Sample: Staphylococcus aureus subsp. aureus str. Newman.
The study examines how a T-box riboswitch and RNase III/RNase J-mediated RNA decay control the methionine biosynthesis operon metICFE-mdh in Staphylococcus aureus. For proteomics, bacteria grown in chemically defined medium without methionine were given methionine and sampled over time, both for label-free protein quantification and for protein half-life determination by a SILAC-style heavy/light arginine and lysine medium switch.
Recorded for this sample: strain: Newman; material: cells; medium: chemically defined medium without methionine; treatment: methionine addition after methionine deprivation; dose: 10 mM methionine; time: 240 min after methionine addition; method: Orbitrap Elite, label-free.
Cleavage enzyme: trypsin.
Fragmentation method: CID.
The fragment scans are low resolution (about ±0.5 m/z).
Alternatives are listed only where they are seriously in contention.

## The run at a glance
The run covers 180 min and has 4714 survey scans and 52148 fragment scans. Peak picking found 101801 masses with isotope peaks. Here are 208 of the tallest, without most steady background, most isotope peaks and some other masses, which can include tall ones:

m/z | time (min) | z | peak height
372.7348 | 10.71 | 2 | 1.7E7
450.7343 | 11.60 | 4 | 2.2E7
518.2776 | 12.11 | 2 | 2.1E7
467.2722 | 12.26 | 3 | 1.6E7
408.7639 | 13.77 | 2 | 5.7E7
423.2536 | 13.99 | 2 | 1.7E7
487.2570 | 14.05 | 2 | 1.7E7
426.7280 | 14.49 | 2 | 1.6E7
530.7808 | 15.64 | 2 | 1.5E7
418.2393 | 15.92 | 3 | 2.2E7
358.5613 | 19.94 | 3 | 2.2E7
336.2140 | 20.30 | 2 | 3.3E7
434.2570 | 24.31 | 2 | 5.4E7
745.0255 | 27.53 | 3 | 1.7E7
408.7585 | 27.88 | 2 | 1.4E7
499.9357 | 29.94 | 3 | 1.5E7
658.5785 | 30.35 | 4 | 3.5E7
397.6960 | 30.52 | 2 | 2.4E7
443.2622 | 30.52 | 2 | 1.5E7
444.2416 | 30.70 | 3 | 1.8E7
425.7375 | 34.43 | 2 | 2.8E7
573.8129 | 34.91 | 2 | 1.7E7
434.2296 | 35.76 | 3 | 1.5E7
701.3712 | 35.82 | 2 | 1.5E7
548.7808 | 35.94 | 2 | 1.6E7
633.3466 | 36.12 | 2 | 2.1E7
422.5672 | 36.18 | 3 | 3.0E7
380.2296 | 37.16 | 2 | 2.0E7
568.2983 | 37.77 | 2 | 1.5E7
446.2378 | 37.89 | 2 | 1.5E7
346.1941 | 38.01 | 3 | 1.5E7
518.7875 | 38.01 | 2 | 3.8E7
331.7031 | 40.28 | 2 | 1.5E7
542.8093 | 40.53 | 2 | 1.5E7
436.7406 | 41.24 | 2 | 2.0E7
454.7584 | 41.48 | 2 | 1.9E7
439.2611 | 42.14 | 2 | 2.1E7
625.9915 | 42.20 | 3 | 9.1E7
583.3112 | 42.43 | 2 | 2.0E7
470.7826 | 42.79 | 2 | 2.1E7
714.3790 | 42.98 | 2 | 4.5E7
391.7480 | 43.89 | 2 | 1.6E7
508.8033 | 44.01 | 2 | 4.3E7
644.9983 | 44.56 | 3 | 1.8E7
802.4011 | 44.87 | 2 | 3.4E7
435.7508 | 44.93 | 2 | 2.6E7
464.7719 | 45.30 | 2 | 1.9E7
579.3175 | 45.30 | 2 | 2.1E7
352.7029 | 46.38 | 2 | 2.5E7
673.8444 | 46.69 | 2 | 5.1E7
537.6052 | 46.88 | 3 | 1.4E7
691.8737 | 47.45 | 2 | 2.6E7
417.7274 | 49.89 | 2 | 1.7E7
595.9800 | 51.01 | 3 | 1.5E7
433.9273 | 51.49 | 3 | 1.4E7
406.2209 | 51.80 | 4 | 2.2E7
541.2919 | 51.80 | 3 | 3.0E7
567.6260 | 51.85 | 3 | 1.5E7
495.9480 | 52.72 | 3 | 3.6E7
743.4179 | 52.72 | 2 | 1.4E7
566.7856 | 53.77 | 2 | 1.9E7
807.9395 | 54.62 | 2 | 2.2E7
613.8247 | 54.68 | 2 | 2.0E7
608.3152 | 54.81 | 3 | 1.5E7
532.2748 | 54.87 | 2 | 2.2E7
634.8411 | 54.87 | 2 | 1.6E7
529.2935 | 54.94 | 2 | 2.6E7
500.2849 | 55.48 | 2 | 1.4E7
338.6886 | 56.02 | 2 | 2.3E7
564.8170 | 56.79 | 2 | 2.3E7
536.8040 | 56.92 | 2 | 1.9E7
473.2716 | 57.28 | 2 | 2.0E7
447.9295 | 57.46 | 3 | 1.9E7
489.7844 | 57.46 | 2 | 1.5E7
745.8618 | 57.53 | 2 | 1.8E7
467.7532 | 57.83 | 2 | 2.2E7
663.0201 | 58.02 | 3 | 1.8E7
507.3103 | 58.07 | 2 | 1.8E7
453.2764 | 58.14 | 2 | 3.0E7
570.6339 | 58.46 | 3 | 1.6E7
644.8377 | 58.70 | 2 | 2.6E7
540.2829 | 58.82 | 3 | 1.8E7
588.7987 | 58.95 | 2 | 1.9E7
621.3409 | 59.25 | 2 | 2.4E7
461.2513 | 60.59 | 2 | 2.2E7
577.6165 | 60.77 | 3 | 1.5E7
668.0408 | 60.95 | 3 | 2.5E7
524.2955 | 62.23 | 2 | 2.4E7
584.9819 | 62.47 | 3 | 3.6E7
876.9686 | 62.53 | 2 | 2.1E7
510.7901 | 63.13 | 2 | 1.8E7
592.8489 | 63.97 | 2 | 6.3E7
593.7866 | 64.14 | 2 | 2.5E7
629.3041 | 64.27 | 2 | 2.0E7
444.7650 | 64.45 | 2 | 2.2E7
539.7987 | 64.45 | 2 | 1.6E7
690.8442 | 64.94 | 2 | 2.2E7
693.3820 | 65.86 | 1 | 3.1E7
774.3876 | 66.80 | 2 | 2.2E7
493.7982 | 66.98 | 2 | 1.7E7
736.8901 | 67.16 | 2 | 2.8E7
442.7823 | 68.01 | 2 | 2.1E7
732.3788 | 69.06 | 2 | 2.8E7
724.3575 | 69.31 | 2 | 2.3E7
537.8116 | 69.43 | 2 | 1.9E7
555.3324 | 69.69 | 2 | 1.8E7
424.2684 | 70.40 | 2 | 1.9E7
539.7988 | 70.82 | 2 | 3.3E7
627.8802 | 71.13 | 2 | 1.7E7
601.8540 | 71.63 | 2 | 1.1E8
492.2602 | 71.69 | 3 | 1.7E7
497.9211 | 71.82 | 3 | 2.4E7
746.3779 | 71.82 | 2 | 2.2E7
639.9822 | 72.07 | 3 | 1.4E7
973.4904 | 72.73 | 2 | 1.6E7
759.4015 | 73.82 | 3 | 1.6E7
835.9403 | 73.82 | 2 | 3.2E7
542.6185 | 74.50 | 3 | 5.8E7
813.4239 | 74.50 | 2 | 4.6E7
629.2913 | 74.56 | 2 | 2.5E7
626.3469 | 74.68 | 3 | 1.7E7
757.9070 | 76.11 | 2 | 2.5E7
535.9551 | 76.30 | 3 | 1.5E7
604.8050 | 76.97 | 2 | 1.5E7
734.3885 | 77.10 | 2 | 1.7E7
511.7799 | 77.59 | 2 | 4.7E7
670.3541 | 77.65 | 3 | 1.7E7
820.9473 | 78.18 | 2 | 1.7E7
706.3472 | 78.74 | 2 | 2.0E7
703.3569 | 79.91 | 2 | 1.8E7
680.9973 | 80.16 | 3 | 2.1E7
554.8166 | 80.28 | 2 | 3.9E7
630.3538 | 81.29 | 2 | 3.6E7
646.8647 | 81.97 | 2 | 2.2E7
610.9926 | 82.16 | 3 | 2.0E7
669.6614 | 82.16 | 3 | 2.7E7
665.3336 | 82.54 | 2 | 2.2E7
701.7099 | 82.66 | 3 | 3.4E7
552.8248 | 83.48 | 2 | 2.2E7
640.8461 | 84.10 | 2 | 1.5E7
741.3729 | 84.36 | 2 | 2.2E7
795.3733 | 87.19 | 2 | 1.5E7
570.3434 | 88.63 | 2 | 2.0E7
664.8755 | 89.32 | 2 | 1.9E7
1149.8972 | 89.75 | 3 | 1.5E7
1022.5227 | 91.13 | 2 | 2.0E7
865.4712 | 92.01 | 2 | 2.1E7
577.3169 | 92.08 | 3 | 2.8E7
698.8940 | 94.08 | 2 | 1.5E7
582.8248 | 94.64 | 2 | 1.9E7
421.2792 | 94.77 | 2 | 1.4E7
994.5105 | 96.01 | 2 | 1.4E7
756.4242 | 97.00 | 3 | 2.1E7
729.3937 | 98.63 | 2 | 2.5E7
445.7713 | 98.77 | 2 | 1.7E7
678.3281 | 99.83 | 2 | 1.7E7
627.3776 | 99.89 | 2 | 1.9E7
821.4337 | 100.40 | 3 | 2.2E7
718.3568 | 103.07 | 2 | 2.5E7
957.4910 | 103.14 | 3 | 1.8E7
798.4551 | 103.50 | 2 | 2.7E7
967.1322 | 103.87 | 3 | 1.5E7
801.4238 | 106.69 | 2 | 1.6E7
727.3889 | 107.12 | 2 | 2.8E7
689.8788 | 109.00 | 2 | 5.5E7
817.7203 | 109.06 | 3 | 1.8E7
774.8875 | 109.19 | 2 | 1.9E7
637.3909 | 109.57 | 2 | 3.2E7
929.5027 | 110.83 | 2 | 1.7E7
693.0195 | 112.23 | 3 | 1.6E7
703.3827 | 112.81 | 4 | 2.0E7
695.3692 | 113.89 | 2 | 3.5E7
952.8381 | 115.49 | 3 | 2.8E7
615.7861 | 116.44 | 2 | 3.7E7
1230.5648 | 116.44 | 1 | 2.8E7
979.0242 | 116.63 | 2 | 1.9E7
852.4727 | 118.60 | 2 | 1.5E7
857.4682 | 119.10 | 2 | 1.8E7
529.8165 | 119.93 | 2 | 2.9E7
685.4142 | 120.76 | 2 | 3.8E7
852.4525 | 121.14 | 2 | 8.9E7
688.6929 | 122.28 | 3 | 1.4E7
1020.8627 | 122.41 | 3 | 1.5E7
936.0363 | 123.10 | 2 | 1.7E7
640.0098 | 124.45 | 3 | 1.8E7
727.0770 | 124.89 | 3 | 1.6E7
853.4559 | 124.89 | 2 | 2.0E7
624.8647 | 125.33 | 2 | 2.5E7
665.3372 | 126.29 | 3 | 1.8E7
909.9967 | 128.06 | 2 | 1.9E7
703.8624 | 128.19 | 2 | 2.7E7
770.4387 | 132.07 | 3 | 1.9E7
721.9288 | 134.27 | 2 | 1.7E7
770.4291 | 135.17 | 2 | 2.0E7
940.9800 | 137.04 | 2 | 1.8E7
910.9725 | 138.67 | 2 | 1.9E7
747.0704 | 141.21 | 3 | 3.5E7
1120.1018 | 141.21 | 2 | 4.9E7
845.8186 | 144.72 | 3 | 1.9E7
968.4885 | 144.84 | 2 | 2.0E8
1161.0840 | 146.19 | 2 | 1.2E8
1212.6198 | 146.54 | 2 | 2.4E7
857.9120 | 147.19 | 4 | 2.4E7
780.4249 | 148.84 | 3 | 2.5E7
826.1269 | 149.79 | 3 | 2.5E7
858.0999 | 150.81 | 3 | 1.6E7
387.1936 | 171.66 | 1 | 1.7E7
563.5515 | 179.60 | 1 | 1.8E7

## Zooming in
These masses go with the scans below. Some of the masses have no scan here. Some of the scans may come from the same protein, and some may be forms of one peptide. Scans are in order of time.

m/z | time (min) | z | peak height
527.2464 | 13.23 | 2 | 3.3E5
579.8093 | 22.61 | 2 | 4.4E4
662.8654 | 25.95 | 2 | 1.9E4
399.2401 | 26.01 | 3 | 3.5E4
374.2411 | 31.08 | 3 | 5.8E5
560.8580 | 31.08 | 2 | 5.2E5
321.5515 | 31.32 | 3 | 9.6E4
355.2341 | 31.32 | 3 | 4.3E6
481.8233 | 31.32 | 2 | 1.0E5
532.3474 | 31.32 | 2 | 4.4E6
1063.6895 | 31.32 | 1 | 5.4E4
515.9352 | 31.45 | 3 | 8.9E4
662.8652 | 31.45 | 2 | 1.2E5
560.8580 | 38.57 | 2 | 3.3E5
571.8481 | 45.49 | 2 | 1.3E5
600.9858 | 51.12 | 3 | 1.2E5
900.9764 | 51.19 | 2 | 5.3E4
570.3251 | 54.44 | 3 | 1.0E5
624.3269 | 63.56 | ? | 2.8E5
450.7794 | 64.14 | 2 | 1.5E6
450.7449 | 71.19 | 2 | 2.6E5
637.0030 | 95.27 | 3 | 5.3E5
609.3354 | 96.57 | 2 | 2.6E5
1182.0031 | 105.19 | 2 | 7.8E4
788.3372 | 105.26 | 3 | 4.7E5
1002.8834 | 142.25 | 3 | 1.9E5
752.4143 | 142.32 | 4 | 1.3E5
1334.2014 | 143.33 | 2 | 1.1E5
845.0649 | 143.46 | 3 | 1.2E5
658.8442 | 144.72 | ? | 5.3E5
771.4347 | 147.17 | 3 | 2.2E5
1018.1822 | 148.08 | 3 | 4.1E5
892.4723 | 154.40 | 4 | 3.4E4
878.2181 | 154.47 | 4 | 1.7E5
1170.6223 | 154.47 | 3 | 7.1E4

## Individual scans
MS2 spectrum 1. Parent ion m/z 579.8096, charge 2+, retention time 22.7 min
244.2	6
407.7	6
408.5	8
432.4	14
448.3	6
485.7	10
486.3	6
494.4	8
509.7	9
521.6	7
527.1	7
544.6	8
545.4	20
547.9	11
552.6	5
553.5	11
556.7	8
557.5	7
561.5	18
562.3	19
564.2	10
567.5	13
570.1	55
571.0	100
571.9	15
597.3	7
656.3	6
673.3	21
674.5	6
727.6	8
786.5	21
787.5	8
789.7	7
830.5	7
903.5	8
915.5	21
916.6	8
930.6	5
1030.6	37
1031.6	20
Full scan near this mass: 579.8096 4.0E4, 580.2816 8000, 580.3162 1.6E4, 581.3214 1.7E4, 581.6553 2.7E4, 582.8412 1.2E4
Interpretation: KDELQIQER
Match probability: 99%
Could also be: n/a
Matched peaks: 432.4 -> y3+; 545.4 -> y4+; 673.3 -> y5+; 786.5 -> y6+; 915.5 -> y7+; 1030.6 -> y8+; 244.2 -> b2+; 486.3 -> b4+; 727.6 -> b6+; 597.3 -> b5-NH3+; 571.0 -> precursor-H2O++; 674.5 -> y5+ isotope; 787.5 -> y6+ isotope; 916.6 -> y7+ isotope; 1031.6 -> y8+ isotope

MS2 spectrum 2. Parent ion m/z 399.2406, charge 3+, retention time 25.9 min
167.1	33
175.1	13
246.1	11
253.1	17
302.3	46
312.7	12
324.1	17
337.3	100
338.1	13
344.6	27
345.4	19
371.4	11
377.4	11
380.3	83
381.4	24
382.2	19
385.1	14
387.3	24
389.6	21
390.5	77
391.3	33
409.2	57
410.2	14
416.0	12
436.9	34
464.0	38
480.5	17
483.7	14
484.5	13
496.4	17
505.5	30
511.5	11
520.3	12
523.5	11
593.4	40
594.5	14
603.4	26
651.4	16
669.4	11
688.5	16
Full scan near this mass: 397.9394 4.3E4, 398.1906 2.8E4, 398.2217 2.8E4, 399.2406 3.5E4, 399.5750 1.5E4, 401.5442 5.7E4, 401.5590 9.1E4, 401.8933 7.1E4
Interpretation: LRPLLH(cam)YAR
Match probability: 90%
Could also be: n/a
Matched peaks: 175.1 -> y1+; 246.1 -> y2+; 409.2 -> y3+; 603.4 -> y4+; 302.3 -> y4++; 464.0 -> y7++; 480.5 -> b4+; 593.4 -> b5+; 511.5 -> b8++; 410.2 -> y3+ isotope; 594.5 -> b5+ isotope

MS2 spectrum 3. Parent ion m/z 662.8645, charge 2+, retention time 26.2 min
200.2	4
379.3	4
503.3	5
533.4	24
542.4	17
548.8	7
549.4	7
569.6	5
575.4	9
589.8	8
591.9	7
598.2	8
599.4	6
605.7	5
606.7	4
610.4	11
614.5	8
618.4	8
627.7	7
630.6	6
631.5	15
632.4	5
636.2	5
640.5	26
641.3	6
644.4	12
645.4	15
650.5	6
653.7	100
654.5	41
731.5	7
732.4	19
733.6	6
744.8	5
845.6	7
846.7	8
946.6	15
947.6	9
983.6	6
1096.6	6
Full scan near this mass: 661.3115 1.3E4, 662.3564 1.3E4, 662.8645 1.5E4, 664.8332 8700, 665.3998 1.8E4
Interpretation: AAVHTITQGLE(cam)K
Match probability: 65%
Could also be: n/a
Matched peaks: 503.3 -> y4+; 631.5 -> y5+; 732.4 -> y6+; 845.6 -> y7+; 946.6 -> y8+; 542.4 -> y9++; 591.9 -> y10++; 627.7 -> y11++; 379.3 -> b4+; 533.4 -> y9-H2O++; 618.4 -> y11-H2O++; 575.4 -> b6-H2O+; 653.7 -> precursor-H2O++; 632.4 -> y5+ isotope; 733.6 -> y6+ isotope; 947.6 -> y8+ isotope

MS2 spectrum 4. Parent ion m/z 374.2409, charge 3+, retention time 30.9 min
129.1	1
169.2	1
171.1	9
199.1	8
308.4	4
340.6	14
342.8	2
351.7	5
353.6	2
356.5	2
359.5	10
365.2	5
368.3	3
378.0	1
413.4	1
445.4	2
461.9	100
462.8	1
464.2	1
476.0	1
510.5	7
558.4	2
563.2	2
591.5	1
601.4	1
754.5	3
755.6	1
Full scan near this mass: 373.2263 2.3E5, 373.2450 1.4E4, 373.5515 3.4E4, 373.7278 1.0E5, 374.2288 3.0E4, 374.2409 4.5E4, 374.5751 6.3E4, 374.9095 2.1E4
Interpretation: TPPAPVLLK(cam)K
Match probability: 70%
Could also be: n/a
Matched peaks: 558.4 -> y4+; 754.5 -> y6+; 461.9 -> y8++; 308.4 -> y8+++; 510.5 -> y9++; 340.6 -> y9+++; 199.1 -> b2+; 171.1 -> a2+; 368.3 -> precursor-H2O+++; 755.6 -> y6+ isotope

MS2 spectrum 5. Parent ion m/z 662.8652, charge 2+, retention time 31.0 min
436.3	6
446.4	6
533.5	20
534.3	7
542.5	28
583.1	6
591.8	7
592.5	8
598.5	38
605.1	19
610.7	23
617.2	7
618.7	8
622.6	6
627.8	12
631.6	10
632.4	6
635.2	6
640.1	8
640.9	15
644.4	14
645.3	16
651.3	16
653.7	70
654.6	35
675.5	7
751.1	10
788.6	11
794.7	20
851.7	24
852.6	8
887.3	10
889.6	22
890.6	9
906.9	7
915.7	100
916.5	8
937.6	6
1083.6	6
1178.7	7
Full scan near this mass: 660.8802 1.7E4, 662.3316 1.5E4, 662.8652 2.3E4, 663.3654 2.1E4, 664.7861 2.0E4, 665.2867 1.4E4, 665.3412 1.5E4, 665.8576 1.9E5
Interpretation: AAVH(cam)TITQGLEK
Match probability: 90%
Could also be: n/a
Matched peaks: 446.4 -> y4+; 675.5 -> y6+; 788.6 -> y7+; 889.6 -> y8+; 1083.6 -> y9+; 542.5 -> y9++; 627.8 -> y11++; 436.3 -> b4+; 1178.7 -> b11+; 533.5 -> y9-H2O++; 583.1 -> y10-H2O++; 653.7 -> precursor-H2O++; 890.6 -> y8+ isotope

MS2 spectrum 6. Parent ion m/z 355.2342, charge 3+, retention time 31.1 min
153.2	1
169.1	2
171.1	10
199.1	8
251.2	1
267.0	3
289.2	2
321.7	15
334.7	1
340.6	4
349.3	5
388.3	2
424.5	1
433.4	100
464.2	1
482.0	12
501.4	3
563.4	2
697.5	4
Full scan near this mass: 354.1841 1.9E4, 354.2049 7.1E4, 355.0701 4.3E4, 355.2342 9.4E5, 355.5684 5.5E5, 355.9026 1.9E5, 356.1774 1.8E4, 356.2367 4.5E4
Interpretation: TPPAPVLLKK
Match probability: 99%
Could also be: n/a
Matched peaks: 388.3 -> y3+; 501.4 -> y4+; 697.5 -> y6+; 433.4 -> y8++; 289.2 -> y8+++; 482.0 -> y9++; 321.7 -> y9+++; 199.1 -> b2+; 464.2 -> b5+; 563.4 -> b6+; 171.1 -> a2+

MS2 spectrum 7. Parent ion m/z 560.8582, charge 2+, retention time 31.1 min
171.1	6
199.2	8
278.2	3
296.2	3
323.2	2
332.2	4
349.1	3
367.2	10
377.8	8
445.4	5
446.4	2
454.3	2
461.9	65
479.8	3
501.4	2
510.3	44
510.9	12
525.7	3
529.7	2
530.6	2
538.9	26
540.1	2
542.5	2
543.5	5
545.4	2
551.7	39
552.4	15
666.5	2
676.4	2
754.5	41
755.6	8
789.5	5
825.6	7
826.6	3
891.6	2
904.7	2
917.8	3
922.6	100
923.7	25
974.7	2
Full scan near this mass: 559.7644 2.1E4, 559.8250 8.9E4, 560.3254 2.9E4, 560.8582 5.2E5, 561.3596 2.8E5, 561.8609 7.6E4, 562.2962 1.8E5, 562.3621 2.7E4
Relative to scan 6, this peptide measures about 57.02 Da heavier. Shared peaks include scan 6's b2+. Moved by the same mass, divided by the ion's charge: that scan's y3+ to 445.4, y6+ to 754.5, y8++ to 461.9, y9++ to 510.3.
Interpretation: TPPAPVLLK(cam)K
Match probability: 70%
Could also be: n/a
Matched peaks: 332.2 -> y2+; 445.4 -> y3+; 754.5 -> y6+; 377.8 -> y6++; 825.6 -> y7+; 922.6 -> y8+; 461.9 -> y8++; 510.3 -> y9++; 199.2 -> b2+; 296.2 -> b3+; 367.2 -> b4+; 676.4 -> b7+; 789.5 -> b8+; 974.7 -> b9+; 278.2 -> b3-H2O+; 545.4 -> b6-H2O+; 171.1 -> a2+; 551.7 -> precursor-H2O++; 755.6 -> y6+ isotope; 826.6 -> y7+ isotope; 923.7 -> y8+ isotope

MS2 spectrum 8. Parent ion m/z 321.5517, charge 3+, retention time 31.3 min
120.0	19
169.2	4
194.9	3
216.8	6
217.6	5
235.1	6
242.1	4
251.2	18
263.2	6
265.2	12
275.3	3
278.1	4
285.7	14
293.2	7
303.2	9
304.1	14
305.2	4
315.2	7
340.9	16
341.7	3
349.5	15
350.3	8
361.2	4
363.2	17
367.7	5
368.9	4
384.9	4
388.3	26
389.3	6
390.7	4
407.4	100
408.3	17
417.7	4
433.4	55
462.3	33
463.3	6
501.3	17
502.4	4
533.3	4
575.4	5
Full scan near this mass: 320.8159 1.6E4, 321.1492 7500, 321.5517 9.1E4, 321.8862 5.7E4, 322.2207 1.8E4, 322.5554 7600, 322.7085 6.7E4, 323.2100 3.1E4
Compared with scan 6, this peptide measures about 101.05 Da lighter. The two peak together, so the shorter may have broken off the longer in the ion source. Shared peaks include that scan's y3+, y4+ and y8++. Moved by the same mass: that scan's b5+ to 363.2 (b4+ here), b6+ to 462.3 (b5+ here).
Interpretation: PPAPVLLKK
Match probability: 99%
Could also be: n/a
Matched peaks: 275.3 -> y2+; 388.3 -> y3+; 501.3 -> y4+; 251.2 -> y4++; 349.5 -> y6++; 384.9 -> y7++; 433.4 -> y8++; 363.2 -> b4+; 462.3 -> b5+; 575.4 -> b6+; 389.3 -> y3+ isotope; 463.3 -> b5+ isotope; 502.4 -> y4+ isotope

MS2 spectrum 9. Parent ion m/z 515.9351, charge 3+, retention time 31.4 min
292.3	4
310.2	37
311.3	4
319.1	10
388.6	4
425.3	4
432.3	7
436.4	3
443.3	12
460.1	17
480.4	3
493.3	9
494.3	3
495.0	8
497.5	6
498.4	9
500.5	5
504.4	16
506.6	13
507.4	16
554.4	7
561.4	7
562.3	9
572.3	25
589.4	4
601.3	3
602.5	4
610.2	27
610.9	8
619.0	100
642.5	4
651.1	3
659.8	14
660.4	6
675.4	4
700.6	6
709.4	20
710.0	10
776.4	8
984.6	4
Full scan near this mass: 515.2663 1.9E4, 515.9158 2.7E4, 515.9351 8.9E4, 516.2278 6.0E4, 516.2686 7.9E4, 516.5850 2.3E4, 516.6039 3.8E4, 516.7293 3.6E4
Interpretation: KVDGELQTIHDYK
Match probability: 99%
Could also be: n/a
Matched peaks: 310.2 -> y2+; 425.3 -> y3+; 562.3 -> y4+; 675.4 -> y5+; 776.4 -> y6+; 602.5 -> y10++; 659.8 -> y11++; 709.4 -> y12++; 642.5 -> b6+; 436.4 -> b8++; 984.6 -> b9+; 493.3 -> b9++; 561.4 -> b10++; 619.0 -> b11++; 610.2 -> b11-H2O++ or b11-NH3++

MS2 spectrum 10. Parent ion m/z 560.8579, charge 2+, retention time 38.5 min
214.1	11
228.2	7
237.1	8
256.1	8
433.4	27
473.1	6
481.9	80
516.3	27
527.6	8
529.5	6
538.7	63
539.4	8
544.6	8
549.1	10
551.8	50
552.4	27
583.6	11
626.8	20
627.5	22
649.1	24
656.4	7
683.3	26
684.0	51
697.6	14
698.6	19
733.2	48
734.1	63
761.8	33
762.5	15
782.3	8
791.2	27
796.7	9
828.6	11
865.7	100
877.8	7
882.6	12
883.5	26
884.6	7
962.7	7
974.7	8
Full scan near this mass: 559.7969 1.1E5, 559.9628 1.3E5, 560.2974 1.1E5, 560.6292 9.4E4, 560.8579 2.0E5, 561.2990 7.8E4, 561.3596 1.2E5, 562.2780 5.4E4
Compared with scan 6, the neutral mass is about 57.02 Da heavier. The peaks in common include scan 6's y6+, y8++ and y9++. Moved by the same mass: that scan's b2+ to 256.1.
Interpretation: (cam)-TPPAPVLLKK
Match probability: 75%
Could also be: n/a
Matched peaks: 697.6 -> y6+; 865.7 -> y8+; 433.4 -> y8++; 962.7 -> y9+; 481.9 -> y9++; 256.1 -> b2+; 733.2 -> b7+; 974.7 -> b9+; 828.6 -> b8-H2O+; 228.2 -> a2+; 551.8 -> precursor-H2O++

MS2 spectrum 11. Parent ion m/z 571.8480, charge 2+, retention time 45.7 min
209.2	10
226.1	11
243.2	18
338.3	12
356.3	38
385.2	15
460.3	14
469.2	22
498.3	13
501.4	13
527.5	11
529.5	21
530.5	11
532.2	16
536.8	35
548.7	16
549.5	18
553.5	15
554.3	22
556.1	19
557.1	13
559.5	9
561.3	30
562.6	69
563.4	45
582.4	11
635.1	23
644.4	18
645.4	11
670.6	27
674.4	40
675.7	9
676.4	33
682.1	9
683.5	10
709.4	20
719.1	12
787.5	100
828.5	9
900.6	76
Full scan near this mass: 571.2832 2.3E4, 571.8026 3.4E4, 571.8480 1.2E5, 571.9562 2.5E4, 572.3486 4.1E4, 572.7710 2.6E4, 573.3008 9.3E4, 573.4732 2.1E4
Interpretation: NKIILTGLDR
Match probability: 99%
Could also be: n/a
Matched peaks: 460.3 -> y4+; 561.3 -> y5+; 674.4 -> y6+; 787.5 -> y7+; 900.6 -> y8+; 243.2 -> b2+; 356.3 -> b3+; 582.4 -> b5+; 683.5 -> b6+; 226.1 -> b2-NH3+; 338.3 -> b3-H2O+; 562.6 -> precursor-H2O++

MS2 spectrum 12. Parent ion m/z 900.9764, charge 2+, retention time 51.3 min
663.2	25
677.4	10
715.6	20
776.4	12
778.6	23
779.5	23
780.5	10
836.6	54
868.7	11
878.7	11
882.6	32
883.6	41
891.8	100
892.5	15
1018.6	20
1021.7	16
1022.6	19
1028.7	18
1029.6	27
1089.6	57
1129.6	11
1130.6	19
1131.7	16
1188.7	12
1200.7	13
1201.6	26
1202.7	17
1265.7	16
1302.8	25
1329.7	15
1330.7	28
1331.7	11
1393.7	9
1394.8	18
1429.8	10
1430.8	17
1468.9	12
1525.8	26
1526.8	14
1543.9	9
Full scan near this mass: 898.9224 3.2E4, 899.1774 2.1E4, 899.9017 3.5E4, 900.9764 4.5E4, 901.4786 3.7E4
Interpretation: EKLQNVANQLSQDSVK
Match probability: 99%
Could also be: n/a
Matched peaks: 663.2 -> y6+; 776.4 -> y7+; 1018.6 -> y9+; 1089.6 -> y10+; 1188.7 -> y11+; 1302.8 -> y12+; 1430.8 -> y13+; 1543.9 -> y14+; 836.6 -> y15++; 1468.9 -> b13+; 778.6 -> b14++; 1525.8 -> y14-H2O+; 891.8 -> precursor-H2O++; 1526.8 -> y14-H2O+ isotope

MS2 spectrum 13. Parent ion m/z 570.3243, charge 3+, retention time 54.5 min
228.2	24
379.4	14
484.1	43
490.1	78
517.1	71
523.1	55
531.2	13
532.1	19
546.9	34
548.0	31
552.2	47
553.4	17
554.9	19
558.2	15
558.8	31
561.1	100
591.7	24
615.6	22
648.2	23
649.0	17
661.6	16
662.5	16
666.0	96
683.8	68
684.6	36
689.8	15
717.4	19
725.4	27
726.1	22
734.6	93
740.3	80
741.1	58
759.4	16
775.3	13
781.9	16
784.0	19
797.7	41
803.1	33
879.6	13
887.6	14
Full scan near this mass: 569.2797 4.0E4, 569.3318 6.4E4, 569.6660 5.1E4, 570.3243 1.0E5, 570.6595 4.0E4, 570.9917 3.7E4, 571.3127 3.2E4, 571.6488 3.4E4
Interpretation: AAVHTITQGLEKELAK
Match probability: 99%
Could also be: n/a
Matched peaks: 717.4 -> y6+; 887.6 -> y8+; 558.8 -> y10++; 615.6 -> y11++; 666.0 -> y12++; 734.6 -> y13++; 490.1 -> y13+++; 784.0 -> y14++; 523.1 -> y14+++; 546.9 -> y15+++; 379.4 -> b4+; 879.6 -> b9+; 561.1 -> b11++; 689.8 -> b13++; 781.9 -> b15++

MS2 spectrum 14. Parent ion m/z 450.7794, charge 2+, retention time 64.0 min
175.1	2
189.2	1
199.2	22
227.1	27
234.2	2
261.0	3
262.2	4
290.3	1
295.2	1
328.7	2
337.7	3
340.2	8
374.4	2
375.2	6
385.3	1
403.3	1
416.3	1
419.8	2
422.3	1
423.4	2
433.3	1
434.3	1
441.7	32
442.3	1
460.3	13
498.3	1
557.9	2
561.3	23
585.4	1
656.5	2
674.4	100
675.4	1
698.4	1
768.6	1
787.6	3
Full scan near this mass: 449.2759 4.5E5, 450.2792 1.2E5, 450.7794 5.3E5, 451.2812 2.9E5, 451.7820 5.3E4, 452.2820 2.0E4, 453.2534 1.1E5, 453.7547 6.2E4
Against scan 11, the neutral mass is about 242.14 Da lighter. Recurring here: that scan's y4+, y5+, y6+ and y7+. Shifted by that mass: that scan's b5+ to 340.2 (b3+ here).
Interpretation: IILTGLDR
Match probability: 99%
Could also be: n/a
Matched peaks: 460.3 -> y4+; 561.3 -> y5+; 674.4 -> y6+; 337.7 -> y6++; 787.6 -> y7+; 227.1 -> b2+; 340.2 -> b3+; 328.7 -> y6-H2O++; 199.2 -> a2+; 441.7 -> precursor-H2O++; 675.4 -> y6+ isotope

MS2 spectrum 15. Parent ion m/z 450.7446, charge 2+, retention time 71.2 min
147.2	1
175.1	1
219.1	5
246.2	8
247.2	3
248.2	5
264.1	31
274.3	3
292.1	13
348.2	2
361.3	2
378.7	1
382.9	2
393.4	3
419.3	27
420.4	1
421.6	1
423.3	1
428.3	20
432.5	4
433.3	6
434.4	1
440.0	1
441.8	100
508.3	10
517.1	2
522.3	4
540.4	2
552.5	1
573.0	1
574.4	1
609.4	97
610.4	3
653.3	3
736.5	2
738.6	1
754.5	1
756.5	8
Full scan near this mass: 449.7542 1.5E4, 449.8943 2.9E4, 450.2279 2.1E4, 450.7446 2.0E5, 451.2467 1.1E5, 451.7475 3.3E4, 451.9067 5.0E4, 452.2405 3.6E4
Interpretation: (cam)-SFTFITK
Match probability: 80%
Could also be: n/a
Matched peaks: 147.2 -> y1+; 248.2 -> y2+; 361.3 -> y3+; 508.3 -> y4+; 609.4 -> y5+; 756.5 -> y6+; 292.1 -> b2+; 393.4 -> b3+; 653.3 -> b5+; 274.3 -> b2-H2O+; 522.3 -> b4-H2O+; 264.1 -> a2+; 441.8 -> precursor-H2O++; 610.4 -> y5+ isotope

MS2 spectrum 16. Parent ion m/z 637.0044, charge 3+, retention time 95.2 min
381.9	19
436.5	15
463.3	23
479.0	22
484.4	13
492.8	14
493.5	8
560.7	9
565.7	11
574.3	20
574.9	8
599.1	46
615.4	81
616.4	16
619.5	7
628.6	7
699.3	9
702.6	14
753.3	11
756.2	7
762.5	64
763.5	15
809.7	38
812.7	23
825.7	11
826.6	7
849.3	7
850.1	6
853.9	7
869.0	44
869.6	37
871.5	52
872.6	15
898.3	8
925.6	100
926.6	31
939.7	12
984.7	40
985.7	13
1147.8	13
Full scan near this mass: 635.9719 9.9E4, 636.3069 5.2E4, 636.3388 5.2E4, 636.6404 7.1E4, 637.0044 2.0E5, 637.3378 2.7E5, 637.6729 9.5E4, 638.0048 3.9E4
Interpretation: TALLKDNDIYFPEELK
Match probability: 99%
Could also be: n/a
Matched peaks: 615.4 -> y5+; 762.5 -> y6+; 381.9 -> y6++; 925.6 -> y7+; 463.3 -> y7++; 756.2 -> y12++; 812.7 -> y13++; 869.0 -> y14++; 871.5 -> b8+; 436.5 -> b8++; 984.7 -> b9+; 492.8 -> b9++; 1147.8 -> b10+; 574.3 -> b10++; 825.7 -> b14++; 616.4 -> y5+ isotope; 763.5 -> y6+ isotope; 872.6 -> b8+ isotope; 926.6 -> y7+ isotope; 985.7 -> b9+ isotope

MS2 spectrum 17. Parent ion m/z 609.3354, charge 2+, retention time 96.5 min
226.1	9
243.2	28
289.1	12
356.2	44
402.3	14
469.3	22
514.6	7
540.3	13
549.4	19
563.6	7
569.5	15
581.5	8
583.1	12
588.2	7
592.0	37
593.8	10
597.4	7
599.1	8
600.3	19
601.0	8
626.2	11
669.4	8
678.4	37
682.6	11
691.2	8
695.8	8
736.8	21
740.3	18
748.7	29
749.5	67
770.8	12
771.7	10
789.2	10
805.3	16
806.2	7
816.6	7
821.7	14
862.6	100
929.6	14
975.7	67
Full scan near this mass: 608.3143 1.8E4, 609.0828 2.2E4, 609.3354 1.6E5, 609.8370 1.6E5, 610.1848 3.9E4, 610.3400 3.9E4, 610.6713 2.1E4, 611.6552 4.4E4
Interpretation: NQILAEFLNR
Match probability: 99%
Could also be: n/a
Matched peaks: 289.1 -> y2+; 402.3 -> y3+; 549.4 -> y4+; 678.4 -> y5+; 749.5 -> y6+; 862.6 -> y7+; 975.7 -> y8+; 243.2 -> b2+; 356.2 -> b3+; 469.3 -> b4+; 540.3 -> b5+; 669.4 -> b6+; 816.6 -> b7+; 929.6 -> b8+; 226.1 -> b2-NH3+; 600.3 -> precursor-H2O++

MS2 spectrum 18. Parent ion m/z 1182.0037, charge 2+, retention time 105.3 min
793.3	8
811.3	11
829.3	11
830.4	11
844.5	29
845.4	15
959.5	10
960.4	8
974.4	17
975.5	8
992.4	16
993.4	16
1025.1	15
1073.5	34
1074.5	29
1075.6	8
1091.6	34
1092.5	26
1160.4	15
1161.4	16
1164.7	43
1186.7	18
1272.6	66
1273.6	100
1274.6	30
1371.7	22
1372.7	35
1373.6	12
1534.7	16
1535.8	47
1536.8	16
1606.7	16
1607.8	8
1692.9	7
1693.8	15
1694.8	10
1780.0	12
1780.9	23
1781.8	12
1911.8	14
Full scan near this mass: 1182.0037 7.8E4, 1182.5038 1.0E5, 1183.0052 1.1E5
Interpretation: EGEHMSSAYVSPEDFYEVMR
Match probability: 90%
Could also be: n/a
Matched peaks: 844.5 -> y6+; 959.5 -> y7+; 1272.6 -> y10+; 1371.7 -> y11+; 1534.7 -> y12+; 1692.9 -> y14+; 829.3 -> b8+; 992.4 -> b9+; 1091.6 -> b10+; 811.3 -> b8-H2O+; 974.4 -> b9-H2O+; 1073.5 -> b10-H2O+; 1160.4 -> b11-H2O+; 845.4 -> y6+ isotope; 975.5 -> b9-H2O+ isotope; 1074.5 -> b10-H2O+ isotope; 1092.5 -> b10+ isotope

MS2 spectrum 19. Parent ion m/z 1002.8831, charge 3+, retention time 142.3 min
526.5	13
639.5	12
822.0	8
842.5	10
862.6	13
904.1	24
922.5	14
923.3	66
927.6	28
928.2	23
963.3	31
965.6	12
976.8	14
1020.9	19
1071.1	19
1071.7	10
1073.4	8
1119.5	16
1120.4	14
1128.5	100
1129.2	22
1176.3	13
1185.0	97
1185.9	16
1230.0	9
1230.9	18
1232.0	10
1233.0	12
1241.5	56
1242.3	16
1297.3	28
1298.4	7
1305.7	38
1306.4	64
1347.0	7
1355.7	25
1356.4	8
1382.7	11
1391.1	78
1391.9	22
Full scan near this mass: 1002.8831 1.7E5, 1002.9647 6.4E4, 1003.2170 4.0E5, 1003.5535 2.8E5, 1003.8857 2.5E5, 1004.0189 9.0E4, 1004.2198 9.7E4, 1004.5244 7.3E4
Interpretation: LIAVEILNTDLEEAHKNQILAEFLNR
Match probability: 90%
Could also be: n/a
Matched peaks: 862.6 -> y7+; 963.3 -> y16++; 1020.9 -> y17++; 1071.1 -> y18++; 1128.5 -> y19++; 1185.0 -> y20++; 1241.5 -> y21++; 1305.7 -> y22++; 904.1 -> y23+++; 1391.1 -> y24++; 927.6 -> y24+++; 526.5 -> b5+; 639.5 -> b6+; 1073.4 -> b19++; 1230.0 -> b22++; 822.0 -> y21-H2O+++

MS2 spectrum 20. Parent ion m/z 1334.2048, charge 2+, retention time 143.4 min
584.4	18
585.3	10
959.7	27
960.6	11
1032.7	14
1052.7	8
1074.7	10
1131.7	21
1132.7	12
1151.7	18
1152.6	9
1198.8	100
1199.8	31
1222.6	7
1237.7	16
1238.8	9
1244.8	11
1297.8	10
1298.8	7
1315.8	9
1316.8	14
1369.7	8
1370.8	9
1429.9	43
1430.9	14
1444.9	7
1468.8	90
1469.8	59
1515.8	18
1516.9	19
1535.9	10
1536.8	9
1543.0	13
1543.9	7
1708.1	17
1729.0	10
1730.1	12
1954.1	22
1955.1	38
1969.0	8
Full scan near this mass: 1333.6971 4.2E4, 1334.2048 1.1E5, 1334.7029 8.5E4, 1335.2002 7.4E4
Interpretation: VKLEDQPQWINALGDFIQAVPER isolated at M+1
Match probability: 65%
Could also be: VKLEDQPQWLNALGDFIQAVPER isolated at M+1 (prob. 25%)
Matched peaks for the first candidate: 959.7 -> y8+; 1074.7 -> y9+; 1131.7 -> y10+; 1244.8 -> y11+; 1315.8 -> y12+; 1429.9 -> y13+; 1543.0 -> y14+; 1729.0 -> y15+; 1954.1 -> y17+; 1237.7 -> b10+; 1535.9 -> b13+; 1708.1 -> b15+; 1297.8 -> y12-H2O+; 1032.7 -> y18-H2O++; 960.6 -> y8+ isotope; 1132.7 -> y10+ isotope; 1238.8 -> b10+ isotope; 1430.9 -> y13+ isotope; 1536.8 -> b13+ isotope; 1543.9 -> y14+ isotope; 1730.1 -> y15+ isotope

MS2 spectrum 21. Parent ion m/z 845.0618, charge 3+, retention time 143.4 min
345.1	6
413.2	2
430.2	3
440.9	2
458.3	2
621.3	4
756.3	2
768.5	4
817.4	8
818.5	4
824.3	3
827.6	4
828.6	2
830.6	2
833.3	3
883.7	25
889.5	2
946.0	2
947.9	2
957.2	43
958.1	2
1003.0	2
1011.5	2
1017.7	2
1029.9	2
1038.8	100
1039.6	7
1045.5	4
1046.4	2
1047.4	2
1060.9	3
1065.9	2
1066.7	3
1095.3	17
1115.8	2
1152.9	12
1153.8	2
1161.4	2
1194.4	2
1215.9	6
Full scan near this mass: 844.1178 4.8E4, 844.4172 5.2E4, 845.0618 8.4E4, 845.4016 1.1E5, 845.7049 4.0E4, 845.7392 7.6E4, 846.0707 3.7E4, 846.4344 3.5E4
Interpretation: DNDIYFPEELKSAEDQLFTMK
Match probability: 90%
Could also be: n/a
Matched peaks: 883.7 -> y15++; 957.2 -> y16++; 1038.8 -> y17++; 1095.3 -> y18++; 1152.9 -> y19++; 345.1 -> b3+; 458.3 -> b4+; 621.3 -> b5+; 768.5 -> b6+; 1194.4 -> b20++; 817.4 -> b14-H2O++; 430.2 -> a4+

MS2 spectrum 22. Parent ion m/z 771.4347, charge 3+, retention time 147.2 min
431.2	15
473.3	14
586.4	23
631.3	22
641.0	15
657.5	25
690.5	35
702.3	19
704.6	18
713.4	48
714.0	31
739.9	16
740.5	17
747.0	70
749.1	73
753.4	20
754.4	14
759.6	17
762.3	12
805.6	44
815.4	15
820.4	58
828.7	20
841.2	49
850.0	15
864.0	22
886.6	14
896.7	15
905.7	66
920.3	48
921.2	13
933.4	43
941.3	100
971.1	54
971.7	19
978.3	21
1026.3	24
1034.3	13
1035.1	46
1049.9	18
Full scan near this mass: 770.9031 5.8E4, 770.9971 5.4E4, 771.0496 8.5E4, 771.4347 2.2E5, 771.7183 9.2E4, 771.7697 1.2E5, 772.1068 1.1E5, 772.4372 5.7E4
Interpretation: (cam)-KKLEPQDIAEAVLYALTQPK
Match probability: 30%
Could also be: KK(cam)LEPQDIAEAVLYALTQPK (prob. 10%); K(cam)KLEPQDIAEAVLYALTQPK (prob. 10%); KKLEPQD(cam)IAEAVLYALTQPK (prob. 5%)
Matched peaks for the first candidate: 473.3 -> y4+; 586.4 -> y5+; 657.5 -> y6+; 820.4 -> y7+; 933.4 -> y8+; 641.0 -> b11++; 690.5 -> b12++; 747.0 -> b13++; 828.7 -> b14++; 864.0 -> b15++; 920.3 -> b16++; 971.1 -> b17++; 1035.1 -> b18++; 1026.3 -> b18-H2O++

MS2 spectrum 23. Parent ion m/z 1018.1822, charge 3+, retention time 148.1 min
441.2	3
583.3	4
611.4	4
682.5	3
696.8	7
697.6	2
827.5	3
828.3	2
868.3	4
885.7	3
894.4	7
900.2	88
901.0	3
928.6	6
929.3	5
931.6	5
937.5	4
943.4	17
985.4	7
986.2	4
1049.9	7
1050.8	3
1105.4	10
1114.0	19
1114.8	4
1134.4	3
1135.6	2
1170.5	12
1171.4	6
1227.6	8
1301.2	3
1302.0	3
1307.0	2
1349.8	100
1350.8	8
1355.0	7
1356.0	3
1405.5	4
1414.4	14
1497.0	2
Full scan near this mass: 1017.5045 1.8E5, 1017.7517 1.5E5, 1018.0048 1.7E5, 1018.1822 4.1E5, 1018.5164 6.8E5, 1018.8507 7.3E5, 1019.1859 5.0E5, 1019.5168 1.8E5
Interpretation: LLEPFNLQELSDYVGLSPYHLDQSFK
Match probability: 90%
Could also be: n/a
Matched peaks: 1134.4 -> y9+; 611.4 -> y10++; 928.6 -> y16++; 1114.0 -> y19++; 1170.5 -> y20++; 900.2 -> y23+++; 1105.4 -> y19-NH3++; 937.5 -> b8-H2O+

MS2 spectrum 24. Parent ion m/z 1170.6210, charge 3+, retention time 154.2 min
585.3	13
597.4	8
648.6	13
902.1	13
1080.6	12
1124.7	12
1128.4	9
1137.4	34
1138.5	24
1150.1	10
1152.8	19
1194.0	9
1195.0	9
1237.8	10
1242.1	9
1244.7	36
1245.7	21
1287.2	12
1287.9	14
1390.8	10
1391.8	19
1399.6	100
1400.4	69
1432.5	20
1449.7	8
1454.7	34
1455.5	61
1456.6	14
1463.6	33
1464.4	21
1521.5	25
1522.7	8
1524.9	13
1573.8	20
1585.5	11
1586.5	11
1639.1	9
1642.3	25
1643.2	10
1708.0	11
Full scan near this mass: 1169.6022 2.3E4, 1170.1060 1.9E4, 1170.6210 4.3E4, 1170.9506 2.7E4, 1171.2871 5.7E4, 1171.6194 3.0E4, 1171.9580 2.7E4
Interpretation: VKLEDQPQWINALGDFIQAVPERVDALVMSK
Match probability: 45%
Could also be: VKLEDQPQWLNALGDFIQAVPERVDALVMSK (prob. 45%)
Matched peaks for the first candidate: 648.6 -> y6+; 1244.7 -> y11+; 902.1 -> y16++; 1080.6 -> y20++; 1137.4 -> y21++; 1194.0 -> y22++; 1287.2 -> y23++; 1399.6 -> y25++; 1463.6 -> y26++; 1585.5 -> y28++; 1642.3 -> y29++; 585.3 -> b5+; 1124.7 -> b9+; 1237.8 -> b10+; 1708.0 -> b15+; 1573.8 -> b28++; 1639.1 -> b29++; 1524.9 -> y14-H2O+; 1128.4 -> y21-H2O++; 1245.7 -> y11+ isotope

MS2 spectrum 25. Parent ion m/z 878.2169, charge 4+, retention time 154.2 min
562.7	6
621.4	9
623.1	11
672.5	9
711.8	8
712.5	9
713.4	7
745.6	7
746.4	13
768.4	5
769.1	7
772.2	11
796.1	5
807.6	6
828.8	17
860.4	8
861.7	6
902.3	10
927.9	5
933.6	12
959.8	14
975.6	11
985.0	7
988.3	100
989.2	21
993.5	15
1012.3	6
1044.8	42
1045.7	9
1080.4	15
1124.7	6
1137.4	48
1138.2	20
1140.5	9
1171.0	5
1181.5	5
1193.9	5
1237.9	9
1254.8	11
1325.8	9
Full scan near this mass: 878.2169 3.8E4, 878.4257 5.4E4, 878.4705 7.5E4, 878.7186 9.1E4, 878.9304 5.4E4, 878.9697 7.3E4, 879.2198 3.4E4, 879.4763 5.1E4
Interpretation: VKLEDQPQWINALGDFIQAVPERVDALVMSK
Match probability: 45%
Could also be: VKLEDQPQWLNALGDFIQAVPERVDALVMSK (prob. 45%)
Matched peaks for the first candidate: 623.1 -> y11++; 672.5 -> y12++; 772.2 -> y14++; 828.8 -> y15++; 902.3 -> y16++; 959.8 -> y17++; 988.3 -> y18++; 1044.8 -> y19++; 1080.4 -> y20++; 1137.4 -> y21++; 1193.9 -> y22++; 796.1 -> y22+++; 562.7 -> b9++; 711.8 -> b12++; 768.4 -> b13++; 927.9 -> b16++; 746.4 -> y7-NH3+; 1325.8 -> y12-H2O+; 975.6 -> b17-H2O++; 1237.9 -> b22-H2O++ or b10+

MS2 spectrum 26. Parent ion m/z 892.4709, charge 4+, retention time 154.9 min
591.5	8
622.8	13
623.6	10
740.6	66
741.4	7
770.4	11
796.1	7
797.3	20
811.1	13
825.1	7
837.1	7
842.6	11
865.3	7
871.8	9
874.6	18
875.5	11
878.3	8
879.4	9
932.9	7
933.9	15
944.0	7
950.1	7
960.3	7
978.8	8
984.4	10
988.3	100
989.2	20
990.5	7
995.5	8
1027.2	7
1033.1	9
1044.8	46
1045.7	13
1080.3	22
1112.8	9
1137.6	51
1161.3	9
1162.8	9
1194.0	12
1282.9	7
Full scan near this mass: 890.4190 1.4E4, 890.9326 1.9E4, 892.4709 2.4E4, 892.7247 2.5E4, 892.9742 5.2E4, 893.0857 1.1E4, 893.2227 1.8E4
Interpretation: no reliable match

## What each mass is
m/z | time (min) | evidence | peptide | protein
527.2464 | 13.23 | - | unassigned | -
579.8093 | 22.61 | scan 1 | KDELQIQER | Transcriptional regulator AraC family protein (A0A0H3K897)
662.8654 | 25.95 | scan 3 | AAVHTITQGLE(cam)K (uncertain) | NAD-dependent epimerase/dehydratase (A0A0H3KAF8), if the peptide is right
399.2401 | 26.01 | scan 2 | LRPLLH(cam)YAR | Glycosyl transferase group 2 family protein (A0A0H3KA99)
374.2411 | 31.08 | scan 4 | TPPAPVLLK(cam)K (uncertain) | rplK, if the peptide is right
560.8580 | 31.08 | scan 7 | TPPAPVLLK(cam)K (uncertain) | rplK, if the peptide is right
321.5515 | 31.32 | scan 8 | PPAPVLLKK | rplK
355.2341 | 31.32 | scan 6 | TPPAPVLLKK | rplK
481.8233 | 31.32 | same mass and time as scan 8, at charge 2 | PPAPVLLKK | rplK
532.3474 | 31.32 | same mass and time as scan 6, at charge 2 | TPPAPVLLKK | rplK
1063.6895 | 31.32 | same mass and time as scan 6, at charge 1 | TPPAPVLLKK | rplK
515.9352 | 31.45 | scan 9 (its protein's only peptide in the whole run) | KVDGELQTIHDYK | Ferredoxin-dependent glutamate synthase (A0A0H3KAF3) (rests on one peptide)
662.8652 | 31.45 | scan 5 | AAVH(cam)TITQGLEK | NAD-dependent epimerase/dehydratase (A0A0H3KAF8)
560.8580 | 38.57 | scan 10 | (cam)-TPPAPVLLKK (uncertain) | rplK, if the peptide is right
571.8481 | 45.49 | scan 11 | NKIILTGLDR | Glycosyl transferase group 2 family protein (A0A0H3KA99)
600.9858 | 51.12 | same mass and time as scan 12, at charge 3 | EKLQNVANQLSQDSVK | NAD-dependent epimerase/dehydratase (A0A0H3KAF8)
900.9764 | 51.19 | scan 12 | EKLQNVANQLSQDSVK | NAD-dependent epimerase/dehydratase (A0A0H3KAF8)
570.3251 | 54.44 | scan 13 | AAVHTITQGLEKELAK | NAD-dependent epimerase/dehydratase (A0A0H3KAF8)
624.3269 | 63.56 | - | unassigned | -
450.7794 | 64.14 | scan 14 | IILTGLDR | Glycosyl transferase group 2 family protein (A0A0H3KA99)
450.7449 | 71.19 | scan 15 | (cam)-SFTFITK (uncertain) | rplK, if the peptide is right
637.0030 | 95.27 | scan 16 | TALLKDNDIYFPEELK | Glycosyl transferase group 2 family protein (A0A0H3KA99)
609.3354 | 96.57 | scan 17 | NQILAEFLNR | Glycosyl transferase group 2 family protein (A0A0H3KA99)
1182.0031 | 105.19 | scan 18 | EGEHMSSAYVSPEDFYEVMR | Glycosyl transferase group 2 family protein (A0A0H3KA99)
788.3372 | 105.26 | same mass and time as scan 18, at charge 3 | EGEHMSSAYVSPEDFYEVMR | Glycosyl transferase group 2 family protein (A0A0H3KA99)
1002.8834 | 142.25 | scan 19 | LIAVEILNTDLEEAHKNQILAEFLNR | Glycosyl transferase group 2 family protein (A0A0H3KA99)
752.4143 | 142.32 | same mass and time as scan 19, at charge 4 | LIAVEILNTDLEEAHKNQILAEFLNR | Glycosyl transferase group 2 family protein (A0A0H3KA99)
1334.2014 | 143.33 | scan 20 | VKLEDQPQWINALGDFIQAVPER isolated at M+1 (I or L uncertain) | Glycosyl transferase group 2 family protein (A0A0H3KA99)
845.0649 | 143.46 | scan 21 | DNDIYFPEELKSAEDQLFTMK | Glycosyl transferase group 2 family protein (A0A0H3KA99)
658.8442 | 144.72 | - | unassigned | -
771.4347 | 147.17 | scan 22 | (cam)-KKLEPQDIAEAVLYALTQPK (only a guess) | NAD-dependent epimerase/dehydratase (A0A0H3KAF8), if the peptide is right
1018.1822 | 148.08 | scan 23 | LLEPFNLQELSDYVGLSPYHLDQSFK | Transcriptional regulator AraC family protein (A0A0H3K897)
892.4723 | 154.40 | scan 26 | unassigned | -
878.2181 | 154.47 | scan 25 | VKLEDQPQWINALGDFIQAVPERVDALVMSK (I or L uncertain) | Glycosyl transferase group 2 family protein (A0A0H3KA99)
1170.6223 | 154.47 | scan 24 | VKLEDQPQWINALGDFIQAVPERVDALVMSK (I or L uncertain) | Glycosyl transferase group 2 family protein (A0A0H3KA99)

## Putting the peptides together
- Scans 1 and 23: 2 peptides of Transcriptional regulator AraC family protein (NWMN_1413, A0A0H3K897). These scans cover residues 27-52 and 116-124 of its 297 residues.
- Scans 2, 11, 14, 16, 17, 18, 19, 20, 21, 24 and 25: 10 peptides of Glycosyl transferase group 2 family protein (NWMN_0192, A0A0H3KA99). These scans cover residues 159-184, 207-252, 266-305 and 504-513 of its 573 residues.
- Scans 5, 12 and 13: 3 peptides of NAD-dependent epimerase/dehydratase (NWMN_2375, A0A0H3KAF8). These scans cover residues 41-56 and 158-173 of its 231 residues. Scans 3 and 22 may belong here too.
- Scans 6 and 8: 2 peptides of Large ribosomal subunit protein uL11 (rplK, P0A0F1). These scans cover residues 72-81 of its 140 residues. Scans 4, 7, 10 and 15 may belong here too.